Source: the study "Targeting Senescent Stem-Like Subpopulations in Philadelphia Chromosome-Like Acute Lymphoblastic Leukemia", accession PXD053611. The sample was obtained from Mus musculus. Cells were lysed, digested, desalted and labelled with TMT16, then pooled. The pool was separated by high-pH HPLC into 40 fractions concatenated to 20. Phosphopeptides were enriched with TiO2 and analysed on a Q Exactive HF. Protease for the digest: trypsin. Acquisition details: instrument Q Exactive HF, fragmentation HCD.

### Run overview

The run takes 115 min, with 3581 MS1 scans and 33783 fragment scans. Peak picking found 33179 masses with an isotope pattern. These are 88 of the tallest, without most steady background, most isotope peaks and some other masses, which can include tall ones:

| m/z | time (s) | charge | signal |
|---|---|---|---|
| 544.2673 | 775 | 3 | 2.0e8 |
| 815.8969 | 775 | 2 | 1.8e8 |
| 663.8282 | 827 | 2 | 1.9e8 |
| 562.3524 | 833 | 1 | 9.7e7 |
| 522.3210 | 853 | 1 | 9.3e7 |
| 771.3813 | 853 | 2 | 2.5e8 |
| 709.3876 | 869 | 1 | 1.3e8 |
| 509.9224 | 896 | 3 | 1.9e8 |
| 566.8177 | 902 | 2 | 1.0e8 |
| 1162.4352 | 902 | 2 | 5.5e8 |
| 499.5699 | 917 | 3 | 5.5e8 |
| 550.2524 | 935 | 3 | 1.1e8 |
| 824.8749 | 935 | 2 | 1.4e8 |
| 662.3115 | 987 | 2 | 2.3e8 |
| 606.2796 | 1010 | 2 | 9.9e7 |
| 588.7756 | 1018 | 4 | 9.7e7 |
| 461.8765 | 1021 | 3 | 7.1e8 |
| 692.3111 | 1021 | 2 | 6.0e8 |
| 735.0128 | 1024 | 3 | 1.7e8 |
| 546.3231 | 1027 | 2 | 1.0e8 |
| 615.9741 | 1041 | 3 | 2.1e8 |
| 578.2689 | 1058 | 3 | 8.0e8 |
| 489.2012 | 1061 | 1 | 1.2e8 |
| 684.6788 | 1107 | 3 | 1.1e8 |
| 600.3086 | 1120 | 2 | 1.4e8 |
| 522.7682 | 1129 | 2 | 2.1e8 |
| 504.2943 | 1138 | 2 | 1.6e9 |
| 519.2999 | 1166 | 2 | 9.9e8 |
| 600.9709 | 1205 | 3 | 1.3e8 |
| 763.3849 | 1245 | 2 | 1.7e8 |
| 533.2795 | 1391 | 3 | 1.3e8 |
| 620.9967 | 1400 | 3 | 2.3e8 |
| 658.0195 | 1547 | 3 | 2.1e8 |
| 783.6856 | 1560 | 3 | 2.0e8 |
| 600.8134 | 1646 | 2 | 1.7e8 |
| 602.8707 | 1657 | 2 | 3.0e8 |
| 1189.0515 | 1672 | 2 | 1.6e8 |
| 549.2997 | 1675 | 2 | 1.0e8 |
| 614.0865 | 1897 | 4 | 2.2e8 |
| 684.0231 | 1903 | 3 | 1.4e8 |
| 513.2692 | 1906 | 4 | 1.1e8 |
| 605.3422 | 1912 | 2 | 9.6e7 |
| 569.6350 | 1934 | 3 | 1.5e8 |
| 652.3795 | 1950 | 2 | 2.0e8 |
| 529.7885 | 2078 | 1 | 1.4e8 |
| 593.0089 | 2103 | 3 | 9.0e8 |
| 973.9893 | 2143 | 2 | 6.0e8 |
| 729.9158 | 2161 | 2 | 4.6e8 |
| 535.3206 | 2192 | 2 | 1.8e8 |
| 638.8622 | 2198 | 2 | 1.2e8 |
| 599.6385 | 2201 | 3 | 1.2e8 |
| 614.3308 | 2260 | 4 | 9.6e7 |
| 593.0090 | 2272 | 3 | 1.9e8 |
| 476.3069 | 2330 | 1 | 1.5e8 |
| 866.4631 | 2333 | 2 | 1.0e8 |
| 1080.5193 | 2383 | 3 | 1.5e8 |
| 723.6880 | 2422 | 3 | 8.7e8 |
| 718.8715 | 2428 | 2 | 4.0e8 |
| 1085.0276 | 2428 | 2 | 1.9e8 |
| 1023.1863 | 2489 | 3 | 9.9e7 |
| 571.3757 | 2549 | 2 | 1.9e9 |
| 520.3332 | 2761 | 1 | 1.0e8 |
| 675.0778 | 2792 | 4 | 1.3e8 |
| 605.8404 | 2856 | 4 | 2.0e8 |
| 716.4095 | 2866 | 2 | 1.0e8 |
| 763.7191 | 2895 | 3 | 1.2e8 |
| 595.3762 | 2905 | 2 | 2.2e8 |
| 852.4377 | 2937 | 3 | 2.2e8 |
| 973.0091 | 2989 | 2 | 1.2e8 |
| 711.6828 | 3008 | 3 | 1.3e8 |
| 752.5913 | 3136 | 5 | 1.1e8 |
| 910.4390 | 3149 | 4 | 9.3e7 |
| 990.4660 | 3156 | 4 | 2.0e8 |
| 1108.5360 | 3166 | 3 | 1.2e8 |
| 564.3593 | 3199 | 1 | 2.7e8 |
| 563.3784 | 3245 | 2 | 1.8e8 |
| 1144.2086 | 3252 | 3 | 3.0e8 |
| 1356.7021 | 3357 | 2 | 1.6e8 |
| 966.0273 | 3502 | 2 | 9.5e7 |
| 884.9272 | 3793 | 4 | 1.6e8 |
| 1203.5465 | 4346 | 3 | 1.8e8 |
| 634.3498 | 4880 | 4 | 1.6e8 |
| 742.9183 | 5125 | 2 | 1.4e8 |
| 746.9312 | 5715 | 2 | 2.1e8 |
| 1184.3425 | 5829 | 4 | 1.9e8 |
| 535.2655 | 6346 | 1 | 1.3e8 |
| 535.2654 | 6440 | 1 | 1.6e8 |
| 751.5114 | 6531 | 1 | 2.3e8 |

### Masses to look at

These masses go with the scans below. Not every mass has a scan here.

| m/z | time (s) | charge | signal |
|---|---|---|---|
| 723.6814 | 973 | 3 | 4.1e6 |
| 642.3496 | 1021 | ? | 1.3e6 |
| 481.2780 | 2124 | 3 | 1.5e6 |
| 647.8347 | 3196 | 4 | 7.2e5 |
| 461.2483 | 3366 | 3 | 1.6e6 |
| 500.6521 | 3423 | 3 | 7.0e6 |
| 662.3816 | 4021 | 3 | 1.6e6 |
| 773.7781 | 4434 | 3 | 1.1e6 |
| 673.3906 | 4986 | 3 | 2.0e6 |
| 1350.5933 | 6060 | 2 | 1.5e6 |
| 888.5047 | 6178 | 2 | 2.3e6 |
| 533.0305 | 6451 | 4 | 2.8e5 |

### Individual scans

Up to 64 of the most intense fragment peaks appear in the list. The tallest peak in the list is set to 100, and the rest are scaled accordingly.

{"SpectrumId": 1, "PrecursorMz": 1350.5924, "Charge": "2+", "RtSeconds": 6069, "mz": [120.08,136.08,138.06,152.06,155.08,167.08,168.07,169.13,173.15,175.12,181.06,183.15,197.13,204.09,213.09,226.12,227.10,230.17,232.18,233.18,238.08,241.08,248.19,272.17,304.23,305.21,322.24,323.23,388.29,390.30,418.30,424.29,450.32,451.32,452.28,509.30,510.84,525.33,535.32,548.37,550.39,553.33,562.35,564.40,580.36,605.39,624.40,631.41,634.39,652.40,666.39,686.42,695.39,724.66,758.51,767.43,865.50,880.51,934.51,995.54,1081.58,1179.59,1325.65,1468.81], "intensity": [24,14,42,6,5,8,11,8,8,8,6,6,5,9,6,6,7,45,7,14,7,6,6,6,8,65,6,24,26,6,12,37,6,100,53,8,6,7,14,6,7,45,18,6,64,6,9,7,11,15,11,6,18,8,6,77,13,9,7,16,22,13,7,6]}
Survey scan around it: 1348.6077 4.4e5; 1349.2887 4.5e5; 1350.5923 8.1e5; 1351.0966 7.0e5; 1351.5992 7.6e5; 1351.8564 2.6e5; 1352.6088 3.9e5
Peak identities: {"y1": 451.32, "b4": 767.43, "cleaved tag": 305.21, "y2": 580.36, "b1": 452.28, "b2": 553.33, "a1": 424.29, "immonium F": 120.08, "y7-H3PO4": 1081.58, "y2-H2O": 562.35, "y3": 695.39, "b6": 995.54, "b3": 652.40, "b2-H2O": 535.32, "y5": 865.50, "b3-H2O": 634.39, "a3": 624.40, "b5": 880.51, "y9-H3PO4": 1325.65, "y6-H3PO4": 934.51, "a2": 525.33}
Possible sequences:
- (tmtpro)-FTVDLDS(ph)DEDFS(ph)GLDEK(tmtpro) (prob. 0.99)

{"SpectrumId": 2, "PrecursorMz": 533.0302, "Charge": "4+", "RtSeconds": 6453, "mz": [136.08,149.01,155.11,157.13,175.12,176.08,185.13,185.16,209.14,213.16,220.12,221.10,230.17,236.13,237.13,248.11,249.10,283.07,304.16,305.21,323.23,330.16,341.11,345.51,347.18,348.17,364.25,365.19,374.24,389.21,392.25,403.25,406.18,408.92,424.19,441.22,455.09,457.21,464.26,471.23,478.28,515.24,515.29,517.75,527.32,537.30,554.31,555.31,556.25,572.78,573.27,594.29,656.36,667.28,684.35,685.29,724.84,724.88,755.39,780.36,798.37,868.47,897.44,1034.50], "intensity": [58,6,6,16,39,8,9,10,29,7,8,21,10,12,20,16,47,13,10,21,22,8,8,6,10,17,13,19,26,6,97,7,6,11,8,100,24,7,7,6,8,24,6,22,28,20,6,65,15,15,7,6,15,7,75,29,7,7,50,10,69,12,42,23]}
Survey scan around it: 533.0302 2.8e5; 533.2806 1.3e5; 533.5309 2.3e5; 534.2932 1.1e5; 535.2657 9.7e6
Peak identities: {"y3": 441.22, "b1": 392.25, "b3": 684.35, "y6": 798.37, "b2": 555.31, "immonium Y": 136.08, "b4": 755.39, "y7": 897.44, "y1": 175.12, "y5": 685.29, "int. HV-CO": 209.14, "a2": 527.32, "y8": 1034.50, "y8 2+": 517.75, "cleaved tag": 305.21, "b2-H2O": 537.30, "int. HV": 237.13, "int. VQH": 365.19, "int. AL-CO": 157.13, "y4": 556.25, "a3": 656.36, "y9-H2O 2+": 572.78, "a1": 364.25, "b5": 868.47, "int. LV-CO": 185.16, "y6-H2O": 780.36, "y2": 304.16, "int. AL": 185.13, "int. LVQH": 478.28, "y3-NH3": 424.19, "int. LV": 213.16, "y5-H2O": 667.28, "y9-NH3 2+": 573.27, "int. VQHV": 464.26, "y8 3+": 345.51}
Possible sequences:
- (tmtpro)-SYEALVQHVIEDHER (prob. 0.99)

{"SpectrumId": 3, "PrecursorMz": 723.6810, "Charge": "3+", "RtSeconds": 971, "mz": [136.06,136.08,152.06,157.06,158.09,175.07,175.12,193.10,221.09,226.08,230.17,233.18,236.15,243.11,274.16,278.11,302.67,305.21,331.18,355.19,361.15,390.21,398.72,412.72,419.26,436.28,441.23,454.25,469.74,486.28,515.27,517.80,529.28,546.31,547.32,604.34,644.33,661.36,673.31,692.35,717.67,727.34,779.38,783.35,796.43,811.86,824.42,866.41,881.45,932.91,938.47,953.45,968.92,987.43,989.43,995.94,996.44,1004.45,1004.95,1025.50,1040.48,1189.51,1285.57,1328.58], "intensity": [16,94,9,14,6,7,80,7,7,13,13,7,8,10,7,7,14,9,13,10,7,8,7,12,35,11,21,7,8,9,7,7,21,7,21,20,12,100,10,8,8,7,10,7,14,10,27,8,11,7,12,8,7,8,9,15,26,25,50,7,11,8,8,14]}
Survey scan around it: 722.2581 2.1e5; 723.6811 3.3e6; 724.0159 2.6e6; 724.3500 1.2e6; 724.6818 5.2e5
Peak identities: {"b4": 661.36, "immonium Y": 136.08, "y1": 175.12, "b1": 419.26, "b5": 824.42, "b2": 547.32, "y5-NH3": 529.28, "b3": 604.34, "a5": 796.43, "int. SS-H2O": 157.06, "y14-NH3": 1328.58, "b7": 938.47, "b4-NH3": 644.33, "y10-NH3": 1040.48, "b6": 881.45, "y6 2+": 355.19, "y14 2+": 673.31, "y17 2+": 811.86, "int. QGG": 243.11, "y7-NH3": 779.38, "cleaved tag": 305.21, "y6-NH3": 692.35, "y8-NH3": 866.41, "y9-NH3": 953.45, "p-H2O 3+": 717.67, "int. SS": 175.07, "y5": 546.31, "b8": 1025.50, "int. GY": 221.09, "int. GGY": 278.11, "y16 2+": 783.35, "int. GY-CO": 193.10, "y1-NH3": 158.09}
Possible sequences:
- (tmtpro)-NQGGYGGSSSSSSYGSGR(me)R (prob. 0.85)

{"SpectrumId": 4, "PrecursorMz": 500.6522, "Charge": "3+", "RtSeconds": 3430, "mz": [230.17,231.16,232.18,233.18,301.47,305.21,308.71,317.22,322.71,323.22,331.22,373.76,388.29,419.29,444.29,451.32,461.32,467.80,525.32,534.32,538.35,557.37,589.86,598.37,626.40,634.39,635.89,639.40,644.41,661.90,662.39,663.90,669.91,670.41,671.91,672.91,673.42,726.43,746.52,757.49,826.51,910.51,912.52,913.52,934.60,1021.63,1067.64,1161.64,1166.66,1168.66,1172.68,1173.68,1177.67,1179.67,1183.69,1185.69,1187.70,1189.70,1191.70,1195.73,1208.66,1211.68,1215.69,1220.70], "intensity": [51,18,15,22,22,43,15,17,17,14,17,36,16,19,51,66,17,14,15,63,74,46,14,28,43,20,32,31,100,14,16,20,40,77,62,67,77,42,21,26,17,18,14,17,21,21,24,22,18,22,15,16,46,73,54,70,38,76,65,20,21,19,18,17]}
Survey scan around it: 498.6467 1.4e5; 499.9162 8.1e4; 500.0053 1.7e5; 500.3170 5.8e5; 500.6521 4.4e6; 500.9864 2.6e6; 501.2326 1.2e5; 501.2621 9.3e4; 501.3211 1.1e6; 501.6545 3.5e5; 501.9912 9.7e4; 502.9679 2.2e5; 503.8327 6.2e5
Peak identities: {"b3-NH3": 644.41, "y2": 538.35, "y1": 451.32, "b2-NH3": 557.37, "cleaved tag": 305.21, "y4": 726.43, "y3": 639.40, "b4-NH3": 757.49, "y7-H2O": 1021.63, "b1 2+": 231.16, "b3 2+": 331.22, "b3-NH3 2+": 322.71, "b1": 461.32, "b7 2+": 525.32}
Possible sequences:
- (tmtpro)-RLSLSTSK(tmtpro) (prob. 0.99)

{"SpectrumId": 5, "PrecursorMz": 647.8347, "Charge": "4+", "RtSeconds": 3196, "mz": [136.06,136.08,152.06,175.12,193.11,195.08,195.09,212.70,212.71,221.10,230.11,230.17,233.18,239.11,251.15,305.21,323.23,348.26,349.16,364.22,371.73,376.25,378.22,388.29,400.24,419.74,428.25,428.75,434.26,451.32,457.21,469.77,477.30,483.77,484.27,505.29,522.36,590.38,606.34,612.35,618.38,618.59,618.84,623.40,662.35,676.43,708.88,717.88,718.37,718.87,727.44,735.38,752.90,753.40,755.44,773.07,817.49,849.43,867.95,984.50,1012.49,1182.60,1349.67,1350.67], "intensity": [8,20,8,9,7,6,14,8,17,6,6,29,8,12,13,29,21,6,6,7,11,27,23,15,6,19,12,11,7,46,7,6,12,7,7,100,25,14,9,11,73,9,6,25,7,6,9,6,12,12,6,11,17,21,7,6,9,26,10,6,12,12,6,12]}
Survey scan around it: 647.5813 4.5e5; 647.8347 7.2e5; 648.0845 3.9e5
Peak identities: {"b2": 505.29, "b3": 618.38, "cleaved tag": 305.21, "b1": 376.25, "b4 2+": 378.22, "y11-H2O 2+ isotope": 753.40, "b5-H3PO4 2+": 419.74, "y11-H2O 2+": 752.90, "a3": 590.38, "a2": 477.30, "y8 2+": 612.35, "b4": 755.44, "b6-H3PO4 2+ isotope": 484.27, "y6": 662.35, "b6-H3PO4 2+": 483.77, "a1": 348.26, "a4": 727.44}
Possible sequences:
- (tmtpro)-AEIHT(ph)QPSDK(tmtpro)ERLTSDA with an M+2 precursor (prob. 0.65)
- (tmtpro)-AEIHTQPS(ph)DK(tmtpro)ERLTSDA with an M+2 precursor (prob. 0.35)

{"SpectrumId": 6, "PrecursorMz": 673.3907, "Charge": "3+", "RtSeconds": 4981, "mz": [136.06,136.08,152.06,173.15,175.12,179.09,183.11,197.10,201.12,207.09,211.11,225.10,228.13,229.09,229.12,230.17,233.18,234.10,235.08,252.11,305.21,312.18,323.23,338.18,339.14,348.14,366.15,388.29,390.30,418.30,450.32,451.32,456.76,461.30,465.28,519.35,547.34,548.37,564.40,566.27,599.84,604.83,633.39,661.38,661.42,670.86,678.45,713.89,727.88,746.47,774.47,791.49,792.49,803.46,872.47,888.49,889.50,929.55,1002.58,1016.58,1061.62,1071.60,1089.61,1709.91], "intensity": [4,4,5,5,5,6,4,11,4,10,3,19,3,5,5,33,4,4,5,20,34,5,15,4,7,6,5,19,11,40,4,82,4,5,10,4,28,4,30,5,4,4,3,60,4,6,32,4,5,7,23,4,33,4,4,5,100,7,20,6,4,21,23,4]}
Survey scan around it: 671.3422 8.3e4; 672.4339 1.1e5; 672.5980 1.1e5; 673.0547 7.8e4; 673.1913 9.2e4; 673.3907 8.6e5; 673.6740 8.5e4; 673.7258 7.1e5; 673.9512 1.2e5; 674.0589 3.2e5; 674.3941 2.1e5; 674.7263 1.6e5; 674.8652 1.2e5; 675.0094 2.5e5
Peak identities: {"b5": 889.50, "y1": 451.32, "b3": 661.38, "b1": 418.30, "cleaved tag": 305.21, "y4": 792.49, "y3": 678.45, "y2": 564.40, "b2": 547.34, "b7": 1089.61, "b4": 774.47, "b7-H2O": 1071.60, "b6": 1002.58, "int. HN": 252.11, "int. SH": 225.10, "a1": 390.30, "int. SH-CO": 197.10, "y5 2+": 465.28, "int. SH-H2O": 207.09, "a4": 746.47, "y5": 929.55, "int. SHN": 339.14, "b9 2+": 670.86, "y6": 1016.58, "b10 2+": 727.88, "int. LD": 229.12, "int. NN": 229.09, "int. HNN": 366.15, "y3-NH3": 661.42, "int. LS": 201.12, "a7": 1061.62, "b8-H2O 2+": 604.83, "y5-NH3 2+": 456.76, "b5-NH3": 872.47, "int. LSH": 338.18, "int. LS-H2O": 183.11, "a2": 519.35, "int. NL": 228.13, "a3": 633.39}
Possible sequences:
- (tmtpro)-LENLDLSHNNLK(tmtpro) (prob. 0.99)

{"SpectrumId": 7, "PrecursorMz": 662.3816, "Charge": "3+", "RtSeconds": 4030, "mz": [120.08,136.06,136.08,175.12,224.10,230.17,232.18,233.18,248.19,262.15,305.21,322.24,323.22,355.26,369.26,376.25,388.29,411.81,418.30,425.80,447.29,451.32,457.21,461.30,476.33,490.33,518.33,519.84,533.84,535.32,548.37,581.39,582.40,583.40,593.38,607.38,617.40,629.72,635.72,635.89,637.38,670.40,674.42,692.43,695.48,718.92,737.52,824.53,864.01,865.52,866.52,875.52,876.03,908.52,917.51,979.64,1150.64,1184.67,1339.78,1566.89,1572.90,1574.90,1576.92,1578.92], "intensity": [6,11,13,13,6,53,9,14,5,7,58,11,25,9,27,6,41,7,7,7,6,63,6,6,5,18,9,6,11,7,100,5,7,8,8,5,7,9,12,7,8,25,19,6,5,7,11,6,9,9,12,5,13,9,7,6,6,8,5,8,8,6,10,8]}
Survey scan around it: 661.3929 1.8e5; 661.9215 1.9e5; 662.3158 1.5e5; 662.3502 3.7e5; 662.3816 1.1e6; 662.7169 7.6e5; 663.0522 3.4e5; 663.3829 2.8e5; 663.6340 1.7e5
Peak identities: {"y2": 548.37, "y1": 451.32, "cleaved tag": 305.21, "b1 2+": 369.26, "b7-H3PO4 2+": 670.40, "y4-H3PO4": 674.42, "b3 2+": 490.33, "b1": 737.52, "b4 2+": 533.84, "p-H3PO4 3+": 629.72, "y6-H3PO4": 908.52, "y3-H3PO4": 617.40, "b2 2+": 425.80, "b8-H3PO4 2+": 718.92, "b6 2+": 635.89, "y8-H3PO4": 1150.64, "b3": 979.64, "immonium F": 120.08, "b5 2+": 607.38, "b7-H3PO4": 1339.78}
Possible sequences:
- (tmtpro)-K(tmtpro)IESFGS(ph)PK(tmtpro) (prob. 0.99)

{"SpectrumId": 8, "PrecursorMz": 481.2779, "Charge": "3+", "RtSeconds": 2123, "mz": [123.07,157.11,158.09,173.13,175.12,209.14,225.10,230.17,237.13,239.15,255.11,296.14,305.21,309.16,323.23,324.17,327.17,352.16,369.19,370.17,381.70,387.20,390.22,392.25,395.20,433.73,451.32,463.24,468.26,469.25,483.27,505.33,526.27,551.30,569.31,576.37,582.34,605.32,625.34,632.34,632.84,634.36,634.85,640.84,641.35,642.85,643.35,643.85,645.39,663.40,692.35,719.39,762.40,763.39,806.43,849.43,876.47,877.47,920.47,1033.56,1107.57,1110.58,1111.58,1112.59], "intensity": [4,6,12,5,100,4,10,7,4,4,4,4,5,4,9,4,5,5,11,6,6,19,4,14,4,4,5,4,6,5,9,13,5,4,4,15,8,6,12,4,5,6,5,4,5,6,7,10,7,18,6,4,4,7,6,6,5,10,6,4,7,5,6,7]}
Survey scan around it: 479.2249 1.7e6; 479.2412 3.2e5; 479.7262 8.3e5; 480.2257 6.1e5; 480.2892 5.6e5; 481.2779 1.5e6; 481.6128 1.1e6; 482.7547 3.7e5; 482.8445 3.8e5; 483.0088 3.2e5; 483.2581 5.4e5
Peak identities: {"y1": 175.12, "y3": 387.20, "b4": 663.40, "b3": 576.37, "b1": 392.25, "b2": 505.33, "y5-NH3": 625.34, "y1-NH3": 158.09, "y3-H2O": 369.19, "int. SH": 225.10, "b4-H2O": 645.39, "y7-NH3": 849.43, "y3-NH3": 370.17, "y1-H2O": 157.11, "int. VRPD": 468.26, "b9 2+": 634.36, "y8-NH3": 920.47, "y6-NH3 2+": 381.70, "y8 2+": 469.25, "cleaved tag": 305.21, "y4-NH3": 526.27, "y6-NH3": 762.40, "int. ASH": 296.14, "y9-NH3": 1033.56, "int. HV": 237.13, "int. SHV": 324.17, "int. HV-CO": 209.14, "y6 2+": 390.22, "y7 2+": 433.73, "int. ASHV": 395.20}
Possible sequences:
- (tmtpro)-SIASHVRPDR (prob. 0.99)

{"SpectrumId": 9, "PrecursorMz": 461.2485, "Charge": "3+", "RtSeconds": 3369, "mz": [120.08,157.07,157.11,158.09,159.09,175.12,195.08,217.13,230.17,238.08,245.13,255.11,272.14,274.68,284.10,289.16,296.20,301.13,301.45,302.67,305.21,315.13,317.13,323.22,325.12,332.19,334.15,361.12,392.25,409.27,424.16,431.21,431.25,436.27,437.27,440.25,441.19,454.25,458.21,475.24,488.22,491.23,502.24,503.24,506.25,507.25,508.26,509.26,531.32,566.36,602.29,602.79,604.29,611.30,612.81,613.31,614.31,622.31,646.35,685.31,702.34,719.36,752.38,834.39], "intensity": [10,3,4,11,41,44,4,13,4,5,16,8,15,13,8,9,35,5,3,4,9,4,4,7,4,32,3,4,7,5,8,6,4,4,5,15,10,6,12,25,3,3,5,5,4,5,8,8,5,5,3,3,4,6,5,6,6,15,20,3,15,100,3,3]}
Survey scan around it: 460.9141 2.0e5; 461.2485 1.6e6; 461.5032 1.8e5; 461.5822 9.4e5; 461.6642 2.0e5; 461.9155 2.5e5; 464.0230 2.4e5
Peak identities: {"y5": 719.36, "y1": 175.12, "immonium W": 159.09, "b3 2+": 332.19, "y3": 475.24, "b3-NH3": 646.35, "int. PF": 245.13, "y2-NH3": 272.14, "y5-NH3": 702.34, "y4": 622.31, "b2 2+": 274.68, "int. PF-CO": 217.13, "y3-NH3": 458.21, "y1-NH3": 158.09, "immonium F": 120.08, "cleaved tag": 305.21, "y2": 289.16, "b1": 392.25, "int. PFW": 431.21, "b5 2+": 454.25, "b2-NH3": 531.32, "int. WN": 301.13, "y1-H2O": 157.11, "y4-H2O": 604.29, "int. FW": 334.15, "y6": 834.39}
Possible sequences:
- (tmtpro)-SRDPFWNR (prob. 0.99)

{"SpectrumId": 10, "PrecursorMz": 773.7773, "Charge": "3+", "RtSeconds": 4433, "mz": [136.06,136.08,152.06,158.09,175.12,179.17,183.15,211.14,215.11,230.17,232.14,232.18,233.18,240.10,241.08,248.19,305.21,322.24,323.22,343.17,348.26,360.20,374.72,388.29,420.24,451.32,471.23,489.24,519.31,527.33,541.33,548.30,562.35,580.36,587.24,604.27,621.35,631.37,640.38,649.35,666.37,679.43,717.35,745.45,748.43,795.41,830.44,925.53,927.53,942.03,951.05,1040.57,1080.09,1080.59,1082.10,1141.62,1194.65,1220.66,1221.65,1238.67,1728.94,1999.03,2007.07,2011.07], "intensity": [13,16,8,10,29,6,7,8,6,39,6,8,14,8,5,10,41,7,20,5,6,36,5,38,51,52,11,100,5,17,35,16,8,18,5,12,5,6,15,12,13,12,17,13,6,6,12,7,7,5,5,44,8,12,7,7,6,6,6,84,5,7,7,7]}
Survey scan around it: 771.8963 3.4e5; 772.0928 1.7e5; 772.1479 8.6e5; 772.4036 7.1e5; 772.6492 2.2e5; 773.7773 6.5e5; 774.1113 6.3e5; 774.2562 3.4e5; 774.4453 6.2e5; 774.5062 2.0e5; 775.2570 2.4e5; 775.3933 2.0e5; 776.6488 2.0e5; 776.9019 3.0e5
Peak identities: {"y4": 489.24, "y11": 1238.67, "b1": 420.24, "y9": 1040.57, "cleaved tag": 305.21, "y3": 360.20, "b4 2+": 541.33, "y1": 175.12, "y6": 717.35, "b2": 548.30, "b6 2+": 640.38, "b8 2+": 745.45, "y5": 604.27, "y7": 830.44, "b3": 649.35, "y4-H2O": 471.23, "y1-NH3": 158.09, "int. PL": 211.14, "int. PL-CO": 183.15, "y10": 1141.62, "y2": 232.14, "y11-NH3": 1221.65, "y11-H2O": 1220.66, "b6-H2O 2+": 631.37, "y2-NH3": 215.11, "y14-NH3 2+": 942.03, "a3": 621.35, "y3-NH3": 343.17, "y5-NH3": 587.24}
Possible sequences:
- (tmtpro)-DQTK(tmtpro)PTPLILDEQGR (prob. 0.99)

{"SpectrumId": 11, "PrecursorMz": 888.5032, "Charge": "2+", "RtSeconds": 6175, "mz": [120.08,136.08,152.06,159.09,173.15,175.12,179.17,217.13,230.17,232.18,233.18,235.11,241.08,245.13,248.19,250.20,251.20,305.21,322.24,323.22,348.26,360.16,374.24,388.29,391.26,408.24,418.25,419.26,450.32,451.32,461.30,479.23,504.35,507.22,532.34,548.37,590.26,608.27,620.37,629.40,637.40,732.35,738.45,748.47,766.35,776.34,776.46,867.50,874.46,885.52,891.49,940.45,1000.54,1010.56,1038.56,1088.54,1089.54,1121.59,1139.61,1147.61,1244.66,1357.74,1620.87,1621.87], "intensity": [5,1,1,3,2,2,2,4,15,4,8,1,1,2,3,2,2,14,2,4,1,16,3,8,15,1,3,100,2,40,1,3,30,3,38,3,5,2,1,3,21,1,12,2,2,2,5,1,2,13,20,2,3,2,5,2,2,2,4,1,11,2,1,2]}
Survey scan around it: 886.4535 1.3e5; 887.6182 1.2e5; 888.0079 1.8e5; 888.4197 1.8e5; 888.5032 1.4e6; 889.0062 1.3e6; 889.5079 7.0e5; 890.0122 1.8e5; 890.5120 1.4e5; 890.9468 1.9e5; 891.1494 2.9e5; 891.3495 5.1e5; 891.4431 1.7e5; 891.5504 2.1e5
Peak identities: {"b1": 419.26, "y1": 451.32, "b2": 532.34, "a2": 504.35, "y2": 637.40, "b5": 891.49, "int. PFD": 360.16, "a1": 391.26, "cleaved tag": 305.21, "y4": 885.52, "y3": 738.45, "y7": 1244.66, "immonium F": 120.08, "b6": 1038.56, "b4": 776.46, "int. PF-CO": 217.13, "b7": 1139.61, "immonium W": 159.09, "b3": 629.40, "y5": 1000.54, "int. PFDF": 507.22, "b5-NH3": 874.46, "a4": 748.47, "y8": 1357.74, "int. PF": 245.13, "b7-H2O": 1121.59, "int. PFDFT": 608.27, "a6": 1010.56, "y2-NH3": 620.37, "y6": 1147.61, "y4-H2O": 867.50}
Possible sequences:
- (tmtpro)-NLPFDFTWK(tmtpro) (prob. 0.99)

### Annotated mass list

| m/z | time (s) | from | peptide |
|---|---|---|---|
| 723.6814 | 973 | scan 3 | (tmtpro)-NQGGYGGSSSSSSYGSGR(me)R |
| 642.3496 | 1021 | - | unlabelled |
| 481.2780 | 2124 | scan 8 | (tmtpro)-SIASHVRPDR |
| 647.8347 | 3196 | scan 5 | (tmtpro)-AEIHT(ph)QPSDK(tmtpro)ERLTSDA with an M+2 precursor (site uncertain) |
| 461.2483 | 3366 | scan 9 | (tmtpro)-SRDPFWNR |
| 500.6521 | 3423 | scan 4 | (tmtpro)-RLSLSTSK(tmtpro) |
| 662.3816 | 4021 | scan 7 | (tmtpro)-K(tmtpro)IESFGS(ph)PK(tmtpro) |
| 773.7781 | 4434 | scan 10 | (tmtpro)-DQTK(tmtpro)PTPLILDEQGR |
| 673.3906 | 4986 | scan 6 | (tmtpro)-LENLDLSHNNLK(tmtpro) |
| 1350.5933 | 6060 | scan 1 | (tmtpro)-FTVDLDS(ph)DEDFS(ph)GLDEK(tmtpro) |
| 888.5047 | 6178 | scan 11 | (tmtpro)-NLPFDFTWK(tmtpro) |
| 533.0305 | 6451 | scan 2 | (tmtpro)-SYEALVQHVIEDHER |